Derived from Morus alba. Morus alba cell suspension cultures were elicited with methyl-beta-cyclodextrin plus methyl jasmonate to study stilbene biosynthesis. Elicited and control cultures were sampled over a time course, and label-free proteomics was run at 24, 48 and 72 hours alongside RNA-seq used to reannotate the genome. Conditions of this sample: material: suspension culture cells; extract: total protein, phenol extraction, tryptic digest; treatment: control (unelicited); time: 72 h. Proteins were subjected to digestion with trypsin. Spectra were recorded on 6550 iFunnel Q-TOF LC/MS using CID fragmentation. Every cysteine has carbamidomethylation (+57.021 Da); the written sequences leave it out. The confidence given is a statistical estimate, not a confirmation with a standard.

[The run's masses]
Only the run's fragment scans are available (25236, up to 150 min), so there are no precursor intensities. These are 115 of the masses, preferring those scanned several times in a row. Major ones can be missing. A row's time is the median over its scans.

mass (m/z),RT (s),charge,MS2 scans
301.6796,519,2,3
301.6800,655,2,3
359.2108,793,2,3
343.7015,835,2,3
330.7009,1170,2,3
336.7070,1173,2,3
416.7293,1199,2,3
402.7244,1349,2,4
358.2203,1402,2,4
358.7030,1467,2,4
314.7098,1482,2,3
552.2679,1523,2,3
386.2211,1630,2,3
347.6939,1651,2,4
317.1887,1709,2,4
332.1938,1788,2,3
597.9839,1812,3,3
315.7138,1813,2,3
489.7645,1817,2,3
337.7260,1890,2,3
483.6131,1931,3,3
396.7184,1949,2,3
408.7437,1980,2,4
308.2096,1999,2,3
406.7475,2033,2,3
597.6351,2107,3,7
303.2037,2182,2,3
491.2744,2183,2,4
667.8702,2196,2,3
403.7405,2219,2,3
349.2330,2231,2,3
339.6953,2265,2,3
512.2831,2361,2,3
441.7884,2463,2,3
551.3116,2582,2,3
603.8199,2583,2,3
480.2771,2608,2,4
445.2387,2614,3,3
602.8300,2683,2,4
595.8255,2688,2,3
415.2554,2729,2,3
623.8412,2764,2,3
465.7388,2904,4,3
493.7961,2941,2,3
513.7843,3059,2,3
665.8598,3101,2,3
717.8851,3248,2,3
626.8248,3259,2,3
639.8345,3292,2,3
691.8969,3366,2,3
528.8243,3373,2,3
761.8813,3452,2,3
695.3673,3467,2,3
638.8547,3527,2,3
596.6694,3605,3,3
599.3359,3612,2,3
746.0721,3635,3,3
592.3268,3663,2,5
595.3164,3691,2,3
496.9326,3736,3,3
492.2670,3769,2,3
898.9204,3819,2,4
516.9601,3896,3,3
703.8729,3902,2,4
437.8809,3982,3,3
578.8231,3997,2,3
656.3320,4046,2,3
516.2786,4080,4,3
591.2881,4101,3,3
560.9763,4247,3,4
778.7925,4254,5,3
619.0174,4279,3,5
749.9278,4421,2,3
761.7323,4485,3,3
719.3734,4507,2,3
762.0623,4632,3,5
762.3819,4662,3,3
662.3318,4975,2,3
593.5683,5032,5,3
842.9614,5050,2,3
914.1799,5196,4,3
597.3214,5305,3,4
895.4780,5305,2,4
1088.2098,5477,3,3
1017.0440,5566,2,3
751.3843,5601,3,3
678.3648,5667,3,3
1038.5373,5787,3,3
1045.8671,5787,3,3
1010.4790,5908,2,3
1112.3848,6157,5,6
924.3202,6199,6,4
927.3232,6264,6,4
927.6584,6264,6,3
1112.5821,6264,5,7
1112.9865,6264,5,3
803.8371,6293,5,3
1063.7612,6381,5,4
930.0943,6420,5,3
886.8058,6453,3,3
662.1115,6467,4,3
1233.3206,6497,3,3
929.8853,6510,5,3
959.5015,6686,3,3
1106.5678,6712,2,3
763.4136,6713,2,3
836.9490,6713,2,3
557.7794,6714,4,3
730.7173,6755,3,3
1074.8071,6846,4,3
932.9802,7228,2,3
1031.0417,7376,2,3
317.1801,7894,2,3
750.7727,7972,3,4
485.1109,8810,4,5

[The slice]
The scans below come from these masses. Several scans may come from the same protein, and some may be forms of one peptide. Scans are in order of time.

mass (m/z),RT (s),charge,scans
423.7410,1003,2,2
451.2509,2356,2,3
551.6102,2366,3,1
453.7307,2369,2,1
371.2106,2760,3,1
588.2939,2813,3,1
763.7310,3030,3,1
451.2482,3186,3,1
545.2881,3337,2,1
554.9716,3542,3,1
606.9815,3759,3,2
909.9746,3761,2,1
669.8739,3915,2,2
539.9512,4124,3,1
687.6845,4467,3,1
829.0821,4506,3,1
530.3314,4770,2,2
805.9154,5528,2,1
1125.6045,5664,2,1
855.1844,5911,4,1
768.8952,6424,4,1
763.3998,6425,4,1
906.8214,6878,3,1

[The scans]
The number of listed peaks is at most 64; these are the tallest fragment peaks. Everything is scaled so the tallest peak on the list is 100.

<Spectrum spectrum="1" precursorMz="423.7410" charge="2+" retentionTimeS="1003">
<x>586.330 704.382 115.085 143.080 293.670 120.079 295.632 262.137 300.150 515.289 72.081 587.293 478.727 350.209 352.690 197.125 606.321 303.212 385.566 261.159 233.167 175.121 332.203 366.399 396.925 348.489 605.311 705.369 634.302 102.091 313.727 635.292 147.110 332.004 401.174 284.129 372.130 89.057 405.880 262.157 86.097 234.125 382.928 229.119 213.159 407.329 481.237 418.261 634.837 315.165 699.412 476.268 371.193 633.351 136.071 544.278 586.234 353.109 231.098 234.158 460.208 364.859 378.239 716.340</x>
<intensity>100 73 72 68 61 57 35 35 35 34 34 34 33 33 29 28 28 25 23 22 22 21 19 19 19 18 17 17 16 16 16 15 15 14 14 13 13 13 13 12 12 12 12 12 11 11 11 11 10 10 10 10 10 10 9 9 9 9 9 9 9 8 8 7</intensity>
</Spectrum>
Interpretation: FLAPDKR
ID confidence: probable
Close rivals: none
Peak identities:
175.121,y(1) +R
303.212,y(2) +K
515.289,y(4) +PD
586.330,y(5) +A
293.670,y(5)^2+
699.412,y(6) +L
350.209,y(6)^2+
261.159,b(2) +FL
332.203,b(3) +A
544.278,b(5) +PD
233.167,a(2)
86.097,imm L/I
120.079,imm F

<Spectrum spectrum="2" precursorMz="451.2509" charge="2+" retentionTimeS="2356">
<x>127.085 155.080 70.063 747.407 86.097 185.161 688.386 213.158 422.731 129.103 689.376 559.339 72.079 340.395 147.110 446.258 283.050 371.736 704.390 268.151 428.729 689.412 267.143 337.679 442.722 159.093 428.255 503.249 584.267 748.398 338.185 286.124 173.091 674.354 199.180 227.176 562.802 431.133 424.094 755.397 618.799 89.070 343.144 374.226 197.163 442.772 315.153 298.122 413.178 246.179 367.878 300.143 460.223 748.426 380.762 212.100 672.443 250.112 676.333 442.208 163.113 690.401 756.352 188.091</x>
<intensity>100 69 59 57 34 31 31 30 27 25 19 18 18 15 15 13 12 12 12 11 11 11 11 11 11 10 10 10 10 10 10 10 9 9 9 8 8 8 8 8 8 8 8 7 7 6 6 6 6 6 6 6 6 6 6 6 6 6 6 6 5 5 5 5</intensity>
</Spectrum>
Interpretation: GPGMIEGLK
ID confidence: probable
Close rivals: none
Peak identities:
147.110,y(1) +K
446.258,y(4) +EGL
559.339,y(5) +I
747.407,y(7) +GM
422.731,y(8)^2+ +P
155.080,b(2) +GP
212.100,b(3) +G
343.144,b(4) +M
129.103,y(1)-H2O
428.255,y(4)-H2O
127.085,a(2)
442.722,precursor-NH3^2+
70.063,imm P
86.097,imm L/I

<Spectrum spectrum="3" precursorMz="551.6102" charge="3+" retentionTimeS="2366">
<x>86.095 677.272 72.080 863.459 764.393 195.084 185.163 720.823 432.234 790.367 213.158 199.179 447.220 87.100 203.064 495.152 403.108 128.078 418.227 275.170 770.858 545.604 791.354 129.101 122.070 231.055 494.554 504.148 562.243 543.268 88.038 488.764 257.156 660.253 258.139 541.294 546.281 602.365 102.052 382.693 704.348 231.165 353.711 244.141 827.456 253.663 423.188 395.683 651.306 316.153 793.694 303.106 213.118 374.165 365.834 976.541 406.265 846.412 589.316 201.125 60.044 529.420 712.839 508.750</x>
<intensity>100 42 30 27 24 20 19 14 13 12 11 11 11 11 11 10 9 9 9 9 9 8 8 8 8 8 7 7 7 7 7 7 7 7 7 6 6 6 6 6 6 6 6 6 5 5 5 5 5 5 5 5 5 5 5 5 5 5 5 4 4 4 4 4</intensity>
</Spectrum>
Interpretation: LVGHVEEVIDDGDQK
ID confidence: confident
Close rivals: none
Peak identities:
275.170,y(2) +QK
447.220,y(4) +GD
562.243,y(5) +D
677.272,y(6) +D
790.367,y(7) +I
395.683,y(7)^2+
720.823,y(13)^2+
213.158,b(2) +LV
253.663,b(5)^2+ +GHV
764.393,b(7) +EE
382.693,b(7)^2+
863.459,b(8) +V
432.234,b(8)^2+
976.541,b(9) +I
546.281,b(10)^2+ +D
129.101,y(1)-H2O
660.253,y(6)-NH3
185.163,a(2)
545.604,precursor-H2O^3+
403.108,DDGD internal
72.080,imm V
86.095,imm L/I
88.038,imm D

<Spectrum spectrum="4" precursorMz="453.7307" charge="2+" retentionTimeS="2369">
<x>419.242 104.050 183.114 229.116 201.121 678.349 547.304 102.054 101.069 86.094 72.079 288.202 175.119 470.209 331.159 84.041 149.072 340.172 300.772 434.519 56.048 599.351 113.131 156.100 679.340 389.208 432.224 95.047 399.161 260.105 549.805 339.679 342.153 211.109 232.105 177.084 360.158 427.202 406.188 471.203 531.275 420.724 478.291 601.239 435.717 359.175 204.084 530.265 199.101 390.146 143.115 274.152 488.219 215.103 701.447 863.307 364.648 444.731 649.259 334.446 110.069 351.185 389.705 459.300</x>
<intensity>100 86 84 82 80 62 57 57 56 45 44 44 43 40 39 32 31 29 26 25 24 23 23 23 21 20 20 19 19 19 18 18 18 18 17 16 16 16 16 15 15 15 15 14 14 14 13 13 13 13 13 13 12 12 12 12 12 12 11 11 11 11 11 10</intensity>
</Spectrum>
Interpretation: EVMQMLR
ID confidence: confident
Close rivals: none
Peak identities:
175.119,y(1) +R
288.202,y(2) +L
419.242,y(3) +M
547.304,y(4) +Q
274.152,y(4)^2+
678.349,y(5) +M
339.679,y(5)^2+
389.208,y(6)^2+ +V
229.116,b(2) +EV
360.158,b(3) +M
488.219,b(4) +Q
530.265,y(4)-NH3
331.159,y(5)-NH3^2+
211.109,b(2)-H2O
342.153,b(3)-H2O
470.209,b(4)-H2O
601.239,b(5)-H2O
102.054,a(1)
201.121,a(2)
444.731,precursor-H2O^2+
260.105,MQ internal
359.175,VMQ internal
72.079,imm V
86.094,imm L/I
101.069,imm Q
104.050,imm M

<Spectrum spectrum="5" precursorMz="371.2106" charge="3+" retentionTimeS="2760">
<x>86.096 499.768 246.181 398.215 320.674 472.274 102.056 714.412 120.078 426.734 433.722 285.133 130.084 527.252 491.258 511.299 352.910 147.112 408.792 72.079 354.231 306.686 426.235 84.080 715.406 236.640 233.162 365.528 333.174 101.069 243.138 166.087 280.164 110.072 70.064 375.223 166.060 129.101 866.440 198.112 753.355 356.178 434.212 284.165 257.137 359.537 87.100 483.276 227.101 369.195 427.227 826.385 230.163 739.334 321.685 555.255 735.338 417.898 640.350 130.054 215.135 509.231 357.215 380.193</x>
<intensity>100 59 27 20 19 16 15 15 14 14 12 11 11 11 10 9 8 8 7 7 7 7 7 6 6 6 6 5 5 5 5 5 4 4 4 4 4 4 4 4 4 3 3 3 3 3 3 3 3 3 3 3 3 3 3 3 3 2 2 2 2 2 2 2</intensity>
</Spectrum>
Interpretation: LFHIEPEVK
ID confidence: confident
Close rivals: none
Peak identities:
147.112,y(1) +K
246.181,y(2) +V
375.223,y(3) +E
472.274,y(4) +P
236.640,y(4)^2+
714.412,y(6) +IE
426.235,y(7)^2+ +H
499.768,y(8)^2+ +F
398.215,b(3) +LFH
511.299,b(4) +I
640.350,b(5) +E
320.674,b(5)^2+
866.440,b(7) +PE
433.722,b(7)^2+
129.101,y(1)-H2O
130.084,y(1)-NH3
357.215,y(3)-H2O
491.258,y(8)-NH3^2+
233.162,a(2)
365.528,precursor-NH3^3+
227.101,EP internal
257.137,FH-CO internal
285.133,FH internal
380.193,HIE internal
70.064,imm P
72.079,imm V
84.080,imm K-NH3
86.096,imm L/I
102.056,imm E
110.072,imm H
87.100,imm L/I iso1

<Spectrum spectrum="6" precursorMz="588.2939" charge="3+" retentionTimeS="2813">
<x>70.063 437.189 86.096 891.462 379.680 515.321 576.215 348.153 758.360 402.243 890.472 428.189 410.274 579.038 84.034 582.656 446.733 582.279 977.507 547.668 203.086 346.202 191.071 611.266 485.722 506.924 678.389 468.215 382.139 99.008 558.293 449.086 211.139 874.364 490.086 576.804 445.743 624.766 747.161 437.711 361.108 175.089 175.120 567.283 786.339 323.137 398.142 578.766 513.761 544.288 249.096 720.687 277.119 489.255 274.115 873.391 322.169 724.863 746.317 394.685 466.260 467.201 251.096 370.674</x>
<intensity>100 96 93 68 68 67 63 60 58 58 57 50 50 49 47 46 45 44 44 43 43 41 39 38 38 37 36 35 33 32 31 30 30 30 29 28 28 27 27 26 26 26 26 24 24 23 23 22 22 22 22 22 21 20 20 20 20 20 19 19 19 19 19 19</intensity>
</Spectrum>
Interpretation: DEHGHPLSPDYIGGLR
ID confidence: probable
Close rivals: none
Peak identities:
175.120,y(1) +R
402.243,y(4) +GGL
515.321,y(5) +I
678.389,y(6) +Y
890.472,y(8) +PD
445.743,y(8)^2+
977.507,y(9) +S
489.255,y(9)^2+
382.139,b(3) +DEH
576.215,b(5) +GH
786.339,b(7) +PL
873.391,b(8) +S
437.189,b(8)^2+
485.722,b(9)^2+ +P
624.766,b(11)^2+ +DY
428.189,b(8)-H2O^2+
758.360,a(7)
582.279,precursor-H2O^3+
70.063,imm P
86.096,imm L/I

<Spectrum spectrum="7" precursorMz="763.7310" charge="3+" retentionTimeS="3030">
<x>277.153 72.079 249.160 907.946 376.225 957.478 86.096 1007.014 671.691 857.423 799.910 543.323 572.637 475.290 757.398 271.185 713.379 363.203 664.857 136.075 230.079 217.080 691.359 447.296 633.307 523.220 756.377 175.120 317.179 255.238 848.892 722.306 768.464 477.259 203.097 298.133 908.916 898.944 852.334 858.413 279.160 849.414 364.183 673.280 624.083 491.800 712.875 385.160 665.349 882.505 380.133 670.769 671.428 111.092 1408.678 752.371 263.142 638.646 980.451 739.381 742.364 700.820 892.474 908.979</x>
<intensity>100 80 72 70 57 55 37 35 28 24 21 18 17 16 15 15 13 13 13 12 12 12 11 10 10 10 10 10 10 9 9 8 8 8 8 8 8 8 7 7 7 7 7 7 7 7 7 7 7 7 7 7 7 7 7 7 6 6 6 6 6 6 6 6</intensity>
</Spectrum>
Interpretation: IYVVTDSSDNDVVNPKPGTLR
ID confidence: confident
Close rivals: none
Peak identities:
175.120,y(1) +R
543.323,y(5)
671.428,y(6) +K
768.464,y(7) +P
882.505,y(8) +N
712.875,y(13)^2+
799.910,y(15)^2+ +SS
857.423,y(16)^2+ +D
907.946,y(17)^2+ +T
957.478,y(18)^2+ +V
1007.014,y(19)^2+ +V
277.153,b(2) +IY
376.225,b(3) +V
475.290,b(4) +V
691.359,b(6) +TD
980.451,b(9) +SSD
898.944,y(17)-H2O^2+
249.160,a(2)
447.296,a(4)
217.080,TD internal
230.079,DN internal
72.079,imm V
86.096,imm L/I
136.075,imm Y

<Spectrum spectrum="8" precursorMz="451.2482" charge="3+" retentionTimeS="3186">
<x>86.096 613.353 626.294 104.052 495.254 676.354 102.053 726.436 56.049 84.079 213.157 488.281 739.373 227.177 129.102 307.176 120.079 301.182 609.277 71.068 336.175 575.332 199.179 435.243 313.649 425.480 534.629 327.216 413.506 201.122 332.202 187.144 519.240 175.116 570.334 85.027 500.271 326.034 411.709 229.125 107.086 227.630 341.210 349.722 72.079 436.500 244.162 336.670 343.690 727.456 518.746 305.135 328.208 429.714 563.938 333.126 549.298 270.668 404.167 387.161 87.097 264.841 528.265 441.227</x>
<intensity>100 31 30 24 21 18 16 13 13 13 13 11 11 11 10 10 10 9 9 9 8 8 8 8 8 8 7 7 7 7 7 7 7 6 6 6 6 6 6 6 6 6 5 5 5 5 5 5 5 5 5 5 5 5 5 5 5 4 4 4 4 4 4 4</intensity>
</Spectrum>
Interpretation: LKEELIMNSFK
ID confidence: probable
Close rivals: none
Peak identities:
495.254,y(4)
626.294,y(5) +M
313.649,y(5)^2+
739.373,y(6) +I
500.271,b(4)
613.353,b(5) +L
307.176,b(5)^2+
726.436,b(6) +I
129.102,y(1)-H2O
609.277,y(5)-NH3
305.135,y(5)-NH3^2+
84.079,imm K-NH3
86.096,imm L/I
102.053,imm E
104.052,imm M
120.079,imm F

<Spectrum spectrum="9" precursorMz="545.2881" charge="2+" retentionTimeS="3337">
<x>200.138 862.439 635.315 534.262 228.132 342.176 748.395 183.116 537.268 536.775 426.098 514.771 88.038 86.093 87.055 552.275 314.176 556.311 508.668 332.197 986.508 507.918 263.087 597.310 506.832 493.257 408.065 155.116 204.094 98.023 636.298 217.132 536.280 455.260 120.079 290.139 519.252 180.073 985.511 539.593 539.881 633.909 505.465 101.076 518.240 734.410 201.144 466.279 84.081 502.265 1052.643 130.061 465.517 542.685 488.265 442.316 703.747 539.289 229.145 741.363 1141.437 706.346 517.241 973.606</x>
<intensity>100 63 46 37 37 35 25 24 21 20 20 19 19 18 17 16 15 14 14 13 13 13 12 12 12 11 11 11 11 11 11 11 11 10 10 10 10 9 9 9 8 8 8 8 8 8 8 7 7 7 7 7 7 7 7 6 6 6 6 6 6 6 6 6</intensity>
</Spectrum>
Interpretation: NINLTPFRD
ID confidence: confident
Close rivals: none
Peak identities:
534.262,y(4)
635.315,y(5) +T
748.395,y(6) +L
862.439,y(7) +N
488.265,y(8)^2+ +I
228.132,b(2) +NI
342.176,b(3) +N
455.260,b(4) +L
556.311,b(5) +T
517.241,y(4)-NH3
87.055,a(1)
200.138,a(2)
536.280,precursor-H2O^2+
536.775,precursor-NH3^2+
88.038,imm D
120.079,imm F

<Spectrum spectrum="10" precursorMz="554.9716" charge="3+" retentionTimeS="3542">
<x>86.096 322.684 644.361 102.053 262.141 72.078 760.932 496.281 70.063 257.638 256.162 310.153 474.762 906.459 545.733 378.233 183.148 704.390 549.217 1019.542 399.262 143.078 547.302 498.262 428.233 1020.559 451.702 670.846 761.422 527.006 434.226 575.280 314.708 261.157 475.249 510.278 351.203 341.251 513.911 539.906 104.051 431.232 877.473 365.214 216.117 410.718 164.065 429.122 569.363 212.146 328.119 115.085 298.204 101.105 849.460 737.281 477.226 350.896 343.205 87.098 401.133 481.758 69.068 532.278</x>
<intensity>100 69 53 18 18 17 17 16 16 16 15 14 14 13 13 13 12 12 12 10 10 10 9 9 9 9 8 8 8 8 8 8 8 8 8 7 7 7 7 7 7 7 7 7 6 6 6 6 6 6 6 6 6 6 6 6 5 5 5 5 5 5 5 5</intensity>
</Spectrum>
Interpretation: AALILHDDGIPITADK
ID confidence: confident
Close rivals: none
Peak identities:
262.141,y(2) +DK
434.226,y(4) +TA
547.302,y(5) +I
644.361,y(6) +P
322.684,y(6)^2+
704.390,y(13)^2+
760.932,y(14)^2+ +L
256.162,b(3) +AAL
849.460,b(8)
906.459,b(9) +G
1019.542,b(10) +I
510.278,b(10)^2+
115.085,a(2)
70.063,imm P
86.096,imm L/I
87.098,imm L/I iso1

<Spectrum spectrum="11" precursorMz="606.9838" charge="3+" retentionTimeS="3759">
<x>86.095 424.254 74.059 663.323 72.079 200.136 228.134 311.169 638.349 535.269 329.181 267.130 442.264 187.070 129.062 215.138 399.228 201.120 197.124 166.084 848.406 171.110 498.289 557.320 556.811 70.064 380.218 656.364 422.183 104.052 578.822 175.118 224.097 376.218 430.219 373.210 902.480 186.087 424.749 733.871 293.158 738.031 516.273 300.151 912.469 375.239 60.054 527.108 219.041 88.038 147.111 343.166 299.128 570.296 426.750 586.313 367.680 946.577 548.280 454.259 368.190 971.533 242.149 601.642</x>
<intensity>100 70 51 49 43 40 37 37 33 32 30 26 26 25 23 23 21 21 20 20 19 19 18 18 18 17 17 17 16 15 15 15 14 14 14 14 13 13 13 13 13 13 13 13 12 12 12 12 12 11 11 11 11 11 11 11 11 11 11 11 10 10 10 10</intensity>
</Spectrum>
Interpretation: PSTLVGTITTNAGALSCR
ID confidence: confident
Close rivals: none
Peak identities:
175.118,y(1) +R
422.183,y(3) +SC
535.269,y(4) +L
663.323,y(6) +GA
367.680,y(7)^2+ +A
848.406,y(8) +N
399.228,b(4)
498.289,b(5) +V
656.364,b(7) +GT
971.533,b(10) +ITT
638.349,b(7)-H2O
242.149,GAL internal
329.181,GALS internal
373.210,GTIT internal
70.064,imm P
72.079,imm V
74.059,imm T
86.095,imm L/I

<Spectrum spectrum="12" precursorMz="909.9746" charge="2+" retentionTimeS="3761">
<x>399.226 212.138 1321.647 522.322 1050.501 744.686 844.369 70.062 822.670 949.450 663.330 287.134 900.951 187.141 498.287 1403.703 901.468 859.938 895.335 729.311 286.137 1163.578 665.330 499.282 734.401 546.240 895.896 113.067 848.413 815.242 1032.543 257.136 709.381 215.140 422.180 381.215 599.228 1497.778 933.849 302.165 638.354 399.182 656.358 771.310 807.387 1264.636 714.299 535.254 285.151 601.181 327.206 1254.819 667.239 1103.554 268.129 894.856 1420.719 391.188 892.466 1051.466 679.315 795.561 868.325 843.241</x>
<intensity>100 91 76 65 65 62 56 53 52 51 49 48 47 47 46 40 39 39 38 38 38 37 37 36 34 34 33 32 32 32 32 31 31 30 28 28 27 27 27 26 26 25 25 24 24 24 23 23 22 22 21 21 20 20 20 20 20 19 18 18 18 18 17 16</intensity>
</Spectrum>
Same neutral mass as scan 11, in a different charge state and at about the same time. Recurring here: scan 11's b(4), b(5), b(7), y(3), y(6) and y(8).
Interpretation: PSTLVGTITTNAGALSCR
ID confidence: confident
Close rivals: none
Peak identities:
422.180,y(3) +SCR
663.330,y(6) +GAL
848.413,y(8) +NA
949.450,y(9) +T
1050.501,y(10) +T
1163.578,y(11) +I
1264.636,y(12) +T
1321.647,y(13) +G
1420.719,y(14) +V
286.137,b(3) +PST
399.226,b(4) +L
498.287,b(5) +V
656.358,b(7) +GT
1403.703,y(14)-NH3
268.129,b(3)-H2O
381.215,b(4)-H2O
638.354,b(7)-H2O
900.951,precursor-H2O^2+
901.468,precursor-NH3^2+
287.134,TNA internal
70.062,imm P

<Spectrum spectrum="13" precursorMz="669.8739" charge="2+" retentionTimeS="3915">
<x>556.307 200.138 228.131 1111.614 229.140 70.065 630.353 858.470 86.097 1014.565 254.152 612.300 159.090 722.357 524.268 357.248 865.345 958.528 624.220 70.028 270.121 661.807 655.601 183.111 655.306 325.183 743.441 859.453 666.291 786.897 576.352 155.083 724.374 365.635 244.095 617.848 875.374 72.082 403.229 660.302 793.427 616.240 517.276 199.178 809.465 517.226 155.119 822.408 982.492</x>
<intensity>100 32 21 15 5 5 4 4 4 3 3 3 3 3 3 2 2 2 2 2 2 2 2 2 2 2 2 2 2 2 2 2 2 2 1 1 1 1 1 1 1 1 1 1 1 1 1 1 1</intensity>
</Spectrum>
Interpretation: NIPGVDIINVER
ID confidence: confident
Close rivals: none
Peak identities:
403.229,y(3) +VER
517.276,y(4) +N
630.353,y(5) +I
743.441,y(6) +I
858.470,y(7) +D
1014.565,y(9) +GV
1111.614,y(10) +P
556.307,y(10)^2+
228.131,b(2) +NI
325.183,b(3) +P
200.138,a(2)
155.083,PG internal
254.152,PGV internal
70.065,imm P
72.082,imm V
86.097,imm L/I

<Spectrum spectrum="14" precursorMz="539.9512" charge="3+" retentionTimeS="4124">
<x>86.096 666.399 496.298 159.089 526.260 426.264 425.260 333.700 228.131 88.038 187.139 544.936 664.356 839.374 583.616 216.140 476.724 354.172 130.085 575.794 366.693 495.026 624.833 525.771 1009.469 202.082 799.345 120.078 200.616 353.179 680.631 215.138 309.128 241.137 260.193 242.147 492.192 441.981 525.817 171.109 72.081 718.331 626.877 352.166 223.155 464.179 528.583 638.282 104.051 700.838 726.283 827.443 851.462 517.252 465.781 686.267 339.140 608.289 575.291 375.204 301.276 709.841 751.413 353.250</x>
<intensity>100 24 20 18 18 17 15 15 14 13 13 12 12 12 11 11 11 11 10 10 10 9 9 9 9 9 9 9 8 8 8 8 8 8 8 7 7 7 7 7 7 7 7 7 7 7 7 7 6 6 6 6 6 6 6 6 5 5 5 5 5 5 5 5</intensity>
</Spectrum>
Interpretation: (pyro)-QQDHYALLGLAHLR
ID confidence: probable
Close rivals: none
Peak identities:
425.260,y(3) +HLR
496.298,y(4) +A
666.399,y(6) +GL
333.700,y(6)^2+
492.192,b(4)
726.283,b(6) +YA
839.374,b(7) +L
476.724,b(8)^2+ +L
1009.469,b(9) +G
242.147,GLA internal
86.096,imm L/I
88.038,imm D

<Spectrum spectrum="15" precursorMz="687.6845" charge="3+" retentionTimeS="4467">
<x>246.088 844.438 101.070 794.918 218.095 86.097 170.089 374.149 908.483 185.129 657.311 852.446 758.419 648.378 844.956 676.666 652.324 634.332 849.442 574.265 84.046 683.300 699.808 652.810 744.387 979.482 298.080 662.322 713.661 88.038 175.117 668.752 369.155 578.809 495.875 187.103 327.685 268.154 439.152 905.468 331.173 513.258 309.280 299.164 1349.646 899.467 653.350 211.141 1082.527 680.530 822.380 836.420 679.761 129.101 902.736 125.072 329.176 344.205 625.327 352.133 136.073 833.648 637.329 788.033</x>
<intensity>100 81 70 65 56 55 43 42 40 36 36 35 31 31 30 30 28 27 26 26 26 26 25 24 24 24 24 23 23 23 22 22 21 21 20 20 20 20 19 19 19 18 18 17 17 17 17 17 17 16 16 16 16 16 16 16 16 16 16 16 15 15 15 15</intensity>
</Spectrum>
Interpretation: NMQVTIAFNHFGEGLVQR
ID confidence: probable
Close rivals: none
Peak identities:
175.117,y(1) +R
758.419,y(7)
744.387,y(13)^2+
794.918,y(14)^2+ +T
844.438,y(15)^2+ +V
908.483,y(16)^2+ +Q
246.088,b(2) +NM
374.149,b(3) +Q
574.265,b(5) +VT
905.468,b(8) +IAF
652.324,b(11)^2+ +NHF
513.258,y(9)-NH3^2+
899.467,y(16)-H2O^2+
218.095,a(2)
84.046,imm E-H2O
86.097,imm L/I
101.070,imm Q

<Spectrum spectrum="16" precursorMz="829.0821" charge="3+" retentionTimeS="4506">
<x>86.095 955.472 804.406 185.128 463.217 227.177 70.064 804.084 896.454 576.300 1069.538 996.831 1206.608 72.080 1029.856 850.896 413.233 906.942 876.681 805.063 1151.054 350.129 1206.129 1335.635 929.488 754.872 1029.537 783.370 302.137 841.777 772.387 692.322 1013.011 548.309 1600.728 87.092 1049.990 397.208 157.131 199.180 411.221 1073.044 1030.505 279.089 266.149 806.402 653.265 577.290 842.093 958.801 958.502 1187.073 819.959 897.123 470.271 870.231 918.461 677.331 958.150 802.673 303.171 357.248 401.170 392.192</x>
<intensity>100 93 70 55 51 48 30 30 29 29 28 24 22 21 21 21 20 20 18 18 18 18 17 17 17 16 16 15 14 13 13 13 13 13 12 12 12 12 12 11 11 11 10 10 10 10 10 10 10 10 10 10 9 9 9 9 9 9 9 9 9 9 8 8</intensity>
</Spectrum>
Interpretation: IAYDIPIVTDVHETVQCEAVGR
ID confidence: probable
Close rivals: none
Peak identities:
266.149,y(5)^2+
918.461,y(8) +VQC
1600.728,y(14)
906.942,y(16)^2+ +IV
955.472,y(17)^2+ +P
1069.538,y(19)^2+ +DI
1151.054,y(20)^2+ +Y
185.128,b(2) +IA
463.217,b(4) +YD
576.300,b(5) +I
157.131,a(2)
548.309,a(5)
70.064,imm P
72.080,imm V
86.095,imm L/I

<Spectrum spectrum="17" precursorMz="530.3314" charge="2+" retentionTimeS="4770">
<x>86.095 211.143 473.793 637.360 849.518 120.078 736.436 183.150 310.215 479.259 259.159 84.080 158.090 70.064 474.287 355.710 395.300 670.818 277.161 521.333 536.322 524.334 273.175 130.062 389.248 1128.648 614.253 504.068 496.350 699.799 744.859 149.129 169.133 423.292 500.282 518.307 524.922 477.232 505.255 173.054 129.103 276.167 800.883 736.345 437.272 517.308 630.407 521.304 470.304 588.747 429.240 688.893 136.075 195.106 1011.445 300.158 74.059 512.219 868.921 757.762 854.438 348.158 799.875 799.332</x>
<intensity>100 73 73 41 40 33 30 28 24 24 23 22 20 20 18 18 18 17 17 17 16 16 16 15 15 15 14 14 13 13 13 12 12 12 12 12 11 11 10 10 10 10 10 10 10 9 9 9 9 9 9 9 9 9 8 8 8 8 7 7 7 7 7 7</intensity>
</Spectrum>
Interpretation: LPLVTIFTR
ID confidence: confident
Close rivals: none
Peak identities:
276.167,y(2) +TR
536.322,y(4) +IF
637.360,y(5) +T
736.436,y(6) +V
849.518,y(7) +L
473.793,y(8)^2+ +P
211.143,b(2) +LP
423.292,b(4) +LV
524.334,b(5) +T
158.090,y(1)-NH3
518.307,y(4)-H2O
183.150,a(2)
395.300,a(4)
496.350,a(5)
521.333,precursor-H2O^2+
70.064,imm P
74.059,imm T
86.095,imm L/I
120.078,imm F

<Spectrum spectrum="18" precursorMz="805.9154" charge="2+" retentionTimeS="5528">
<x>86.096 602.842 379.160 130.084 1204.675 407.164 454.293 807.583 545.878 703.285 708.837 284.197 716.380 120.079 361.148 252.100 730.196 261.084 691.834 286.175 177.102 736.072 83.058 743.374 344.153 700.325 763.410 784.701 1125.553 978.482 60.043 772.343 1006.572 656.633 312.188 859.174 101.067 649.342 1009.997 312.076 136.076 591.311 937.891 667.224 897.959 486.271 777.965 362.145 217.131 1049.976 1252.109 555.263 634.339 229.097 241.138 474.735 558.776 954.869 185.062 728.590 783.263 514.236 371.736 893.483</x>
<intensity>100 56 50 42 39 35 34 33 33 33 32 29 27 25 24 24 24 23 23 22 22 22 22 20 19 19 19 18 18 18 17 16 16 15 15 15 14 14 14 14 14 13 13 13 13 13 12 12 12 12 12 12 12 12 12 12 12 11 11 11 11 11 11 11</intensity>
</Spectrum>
Interpretation: SDGFPTILFFPAGNK
ID confidence: probable
Close rivals: none
Peak identities:
486.271,y(5)
893.483,y(8) +LFF
1006.572,y(9) +I
1204.675,y(11) +PT
602.842,y(11)^2+
407.164,b(4)
978.482,b(9)
1125.553,b(10) +F
130.084,y(1)-NH3
700.325,b(7)-H2O
60.043,a(1)
379.160,a(4)
86.096,imm L/I
120.079,imm F

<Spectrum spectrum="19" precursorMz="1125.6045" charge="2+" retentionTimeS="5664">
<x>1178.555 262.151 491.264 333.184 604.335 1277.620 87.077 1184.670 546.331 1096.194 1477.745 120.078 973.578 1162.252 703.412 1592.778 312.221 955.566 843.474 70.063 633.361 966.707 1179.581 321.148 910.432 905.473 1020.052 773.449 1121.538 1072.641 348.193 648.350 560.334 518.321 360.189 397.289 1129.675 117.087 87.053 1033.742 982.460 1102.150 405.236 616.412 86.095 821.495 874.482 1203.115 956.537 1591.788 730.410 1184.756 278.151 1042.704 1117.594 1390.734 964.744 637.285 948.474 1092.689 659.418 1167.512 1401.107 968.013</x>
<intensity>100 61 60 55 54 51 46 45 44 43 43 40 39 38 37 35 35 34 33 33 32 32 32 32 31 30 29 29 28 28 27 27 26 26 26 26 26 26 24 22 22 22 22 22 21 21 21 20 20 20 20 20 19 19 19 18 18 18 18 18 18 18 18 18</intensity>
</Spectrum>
Interpretation: VVLAYLNSLVGSESDVLASASR
ID confidence: confident
Close rivals: none
Peak identities:
262.151,y(2) +SR
333.184,y(3) +A
491.264,y(5) +AS
604.335,y(6) +L
703.412,y(7) +V
905.473,y(9) +SD
1121.538,y(11) +SE
1178.555,y(12) +G
1277.620,y(13) +V
1390.734,y(14) +L
1477.745,y(15) +S
1591.788,y(16) +N
546.331,b(5)
659.418,b(6) +L
773.449,b(7) +N
973.578,b(9) +SL
1072.641,b(10) +V
1129.675,b(11) +G
843.474,b(8)-NH3
955.566,b(9)-H2O
956.537,b(9)-NH3
348.193,LAY internal
86.095,imm L/I
1592.778,y(16) iso1

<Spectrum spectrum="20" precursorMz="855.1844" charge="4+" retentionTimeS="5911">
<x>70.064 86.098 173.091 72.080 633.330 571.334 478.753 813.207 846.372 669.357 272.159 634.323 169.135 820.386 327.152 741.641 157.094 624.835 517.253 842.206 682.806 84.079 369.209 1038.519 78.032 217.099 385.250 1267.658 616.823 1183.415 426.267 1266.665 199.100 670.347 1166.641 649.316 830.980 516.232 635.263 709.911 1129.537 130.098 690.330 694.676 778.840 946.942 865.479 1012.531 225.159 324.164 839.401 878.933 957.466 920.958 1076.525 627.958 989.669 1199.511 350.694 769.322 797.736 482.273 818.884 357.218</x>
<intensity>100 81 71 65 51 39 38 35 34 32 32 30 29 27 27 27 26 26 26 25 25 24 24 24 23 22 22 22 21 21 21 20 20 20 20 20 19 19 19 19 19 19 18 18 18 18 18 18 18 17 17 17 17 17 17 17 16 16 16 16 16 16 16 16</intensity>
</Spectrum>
Interpretation: TAVAVGVDGIFMEVHDDPLNAPVDGPTQWPLR as its M+1 isotope
ID confidence: possible
Close rivals: none
Peak identities:
385.250,y(3) +PLR
571.334,y(4) +W
633.330,y(11)^2+
173.091,b(2) +TA
272.159,b(3) +V
1076.525,b(21)^2+
865.479,b(10)-H2O
1012.531,b(11)-H2O
70.064,imm P
72.080,imm V
86.098,imm L/I

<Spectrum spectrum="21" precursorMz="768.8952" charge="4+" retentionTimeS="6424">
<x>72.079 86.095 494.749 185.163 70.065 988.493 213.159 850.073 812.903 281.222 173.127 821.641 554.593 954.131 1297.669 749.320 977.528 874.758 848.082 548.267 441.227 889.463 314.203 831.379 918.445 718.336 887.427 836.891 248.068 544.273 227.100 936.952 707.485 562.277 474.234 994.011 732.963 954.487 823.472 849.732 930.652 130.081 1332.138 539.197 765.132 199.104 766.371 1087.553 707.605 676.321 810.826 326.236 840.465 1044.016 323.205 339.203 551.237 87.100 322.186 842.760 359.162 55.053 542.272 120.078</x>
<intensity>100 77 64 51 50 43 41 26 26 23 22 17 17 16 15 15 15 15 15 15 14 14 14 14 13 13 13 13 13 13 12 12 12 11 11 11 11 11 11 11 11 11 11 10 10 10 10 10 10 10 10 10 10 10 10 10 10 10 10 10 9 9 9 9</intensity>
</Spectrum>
Interpretation: VLLSICSLLTDPNPDDPLVPEIAHMYK, carrying a sodium ion in place of a proton (+21.982 Da) at an undetermined site
ID confidence: possible
Close rivals: none
Peak identities:
988.493,y(8)
494.749,y(8)^2+
1087.553,y(9) +V
812.903,y(14)^2+
542.272,y(14)^3+
918.445,y(16)^2+ +PN
849.732,y(22)^3+
887.427,y(23)^3+ +I
954.131,y(25)^3+ +LS
213.159,b(2) +VL
185.163,a(2)
227.100,PE internal
248.068,CS internal
322.186,IAH internal
474.234,LSIC internal
70.065,imm P
72.079,imm V
86.095,imm L/I
850.073,y(22)^3+ iso1

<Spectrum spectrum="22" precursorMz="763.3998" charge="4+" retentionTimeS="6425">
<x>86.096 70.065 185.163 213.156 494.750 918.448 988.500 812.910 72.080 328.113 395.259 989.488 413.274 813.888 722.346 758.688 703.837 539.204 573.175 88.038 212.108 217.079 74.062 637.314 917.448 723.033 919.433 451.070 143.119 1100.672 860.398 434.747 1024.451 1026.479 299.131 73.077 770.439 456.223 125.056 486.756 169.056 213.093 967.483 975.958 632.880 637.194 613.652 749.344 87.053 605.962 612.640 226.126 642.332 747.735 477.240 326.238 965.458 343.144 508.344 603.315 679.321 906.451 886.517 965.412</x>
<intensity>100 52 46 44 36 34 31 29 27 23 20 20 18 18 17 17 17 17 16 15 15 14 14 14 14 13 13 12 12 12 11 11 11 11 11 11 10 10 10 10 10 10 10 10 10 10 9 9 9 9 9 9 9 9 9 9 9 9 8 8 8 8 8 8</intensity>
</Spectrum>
Interpretation: VLLSICSLLTDPNPDDPLVPEIAHMYK
ID confidence: probable
Close rivals: none
Peak identities:
988.500,y(8)
494.750,y(8)^2+
812.910,y(14)^2+
918.448,y(16)^2+ +PN
612.640,y(16)^3+
975.958,y(17)^2+ +D
1026.479,y(18)^2+ +T
722.346,y(19)^3+ +L
213.156,b(2) +VL
326.238,b(3) +L
413.274,b(4) +S
886.517,b(8)
395.259,b(4)-H2O
508.344,b(5)-H2O
185.163,a(2)
217.079,TD internal
328.113,PDD internal
539.204,PNPDD internal
637.314,PDDPLV internal
679.321,PEIAHM internal
70.065,imm P
72.080,imm V
86.096,imm L/I
88.038,imm D

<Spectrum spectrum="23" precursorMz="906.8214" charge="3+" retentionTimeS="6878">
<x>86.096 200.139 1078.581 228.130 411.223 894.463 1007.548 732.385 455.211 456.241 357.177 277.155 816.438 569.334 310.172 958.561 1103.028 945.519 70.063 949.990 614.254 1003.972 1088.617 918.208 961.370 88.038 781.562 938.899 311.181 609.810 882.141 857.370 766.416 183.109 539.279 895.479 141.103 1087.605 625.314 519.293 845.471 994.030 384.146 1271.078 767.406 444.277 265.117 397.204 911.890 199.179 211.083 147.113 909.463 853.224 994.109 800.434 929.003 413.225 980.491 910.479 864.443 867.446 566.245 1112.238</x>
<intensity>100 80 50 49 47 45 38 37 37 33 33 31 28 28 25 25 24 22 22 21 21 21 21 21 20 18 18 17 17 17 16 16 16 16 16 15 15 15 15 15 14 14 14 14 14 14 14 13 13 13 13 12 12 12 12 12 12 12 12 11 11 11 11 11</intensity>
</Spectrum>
Interpretation: NIEVLYLIEPIDEVAIQNLQTYK
ID confidence: confident
Close rivals: none
Peak identities:
147.113,y(1) +K
310.172,y(2) +Y
411.223,y(3) +T
539.279,y(4) +Q
766.416,y(6) +NL
894.463,y(7) +Q
1007.548,y(8) +I
1078.581,y(9) +A
816.438,y(14)^2+
994.030,y(17)^2+ +LIE
228.130,b(2) +NI
357.177,b(3) +E
456.241,b(4) +V
569.334,b(5) +L
732.385,b(6) +Y
845.471,b(7) +L
958.561,b(8) +I
1087.605,b(9) +E
929.003,y(16)-NH3^2+
200.139,a(2)
265.117,TY internal
277.155,LY internal
455.211,EPID internal
625.314,PIDEVA internal
70.063,imm P
86.096,imm L/I
88.038,imm D
1088.617,b(9) iso1

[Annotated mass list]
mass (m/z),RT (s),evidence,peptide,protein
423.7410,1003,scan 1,FLAPDKR,Pectate lyase (W9RSL5)
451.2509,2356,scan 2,GPGMIEGLK,3-deoxy-8-phosphooctulonate synthase (W9RNR7)
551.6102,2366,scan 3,LVGHVEEVIDDGDQK,DnaJ homolog subfamily C member 2 (W9RMT1)
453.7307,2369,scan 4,EVMQMLR,Protein TOC75-3 (W9S4Z7)
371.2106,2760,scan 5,LFHIEPEVK,Protein disulfide-isomerase (W9RV77)
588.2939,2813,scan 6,DEHGHPLSPDYIGGLR,Stress up-regulated Nod 19 protein (W9RZ49)
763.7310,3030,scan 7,IYVVTDSSDNDVVNPKPGTLR,Pectate lyase (W9RSL5)
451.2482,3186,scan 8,LKEELIMNSFK,Pectate lyase (W9RSL5)
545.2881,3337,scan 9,NINLTPFRD,3-deoxy-8-phosphooctulonate synthase (W9RNR7)
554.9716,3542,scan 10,AALILHDDGIPITADK,60S acidic ribosomal protein P1-1 (W9RA28)
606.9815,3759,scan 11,PSTLVGTITTNAGALSCR,Pectate lyase (W9RSL5)
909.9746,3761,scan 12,PSTLVGTITTNAGALSCR,Pectate lyase (W9RSL5)
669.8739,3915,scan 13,NIPGVDIINVER,60S ribosomal protein L4 (W9S2S7)
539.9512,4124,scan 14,(pyro)-QQDHYALLGLAHLR,DnaJ homolog subfamily C member 2 (W9RMT1)
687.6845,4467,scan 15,NMQVTIAFNHFGEGLVQR,Pectate lyase (W9RSL5)
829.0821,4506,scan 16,IAYDIPIVTDVHETVQCEAVGR,a variant or close relative of 3-deoxy-8-phosphooctulonate synthase (W9RNR7)
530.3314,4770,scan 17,LPLVTIFTR,Protein disulfide-isomerase (W9RV77)
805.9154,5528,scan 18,SDGFPTILFFPAGNK,Protein disulfide-isomerase (W9RV77)
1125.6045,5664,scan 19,VVLAYLNSLVGSESDVLASASR,Protein disulfide-isomerase (W9RV77)
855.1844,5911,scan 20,TAVAVGVDGIFMEVHDDPLNAPVDGPTQWPLR as its M+1 isotope (uncertain),"3-deoxy-8-phosphooctulonate synthase (W9RNR7), if the peptide is right"
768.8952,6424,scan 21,VLLSICSLLTDPNPDDPLVPEIAHMYK with a sodium ion in place of a proton (+21.982 Da); the site is not settled (only a guess),"Ubiquitin-conjugating enzyme E2 10 (W9RDV8), if the peptide is right"
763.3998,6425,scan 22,VLLSICSLLTDPNPDDPLVPEIAHMYK,Ubiquitin-conjugating enzyme E2 10 (W9RDV8)
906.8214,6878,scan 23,NIEVLYLIEPIDEVAIQNLQTYK,Endoplasmin-like protein (W9QZ15)

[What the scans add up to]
- Scans 1, 7, 8, 11, 12 and 15: 5 peptides of Pectate lyase (L484_018936, W9RSL5, Morus notabilis). These scans cover residues 100-120, 141-151, 271-288, 327-333 and 388-405 of its 410 residues.
- Scans 2, 9 and 16: 3 peptides of 3-deoxy-8-phosphooctulonate synthase (L484_023920, W9RNR7, Morus notabilis) or of its close relatives. Scan 20 may belong here too.
- Scans 3 and 14: 2 peptides of DnaJ homolog subfamily C member 2 (L484_007449, W9RMT1, Morus notabilis). These scans cover residues 50-64 and 94-107 of its 651 residues.
- Scans 5, 17, 18 and 19: 4 peptides of Protein disulfide-isomerase (L484_007658, W9RV77, Morus notabilis). These scans cover residues 223-244, 262-270, 305-313 and 504-518 of its 583 residues.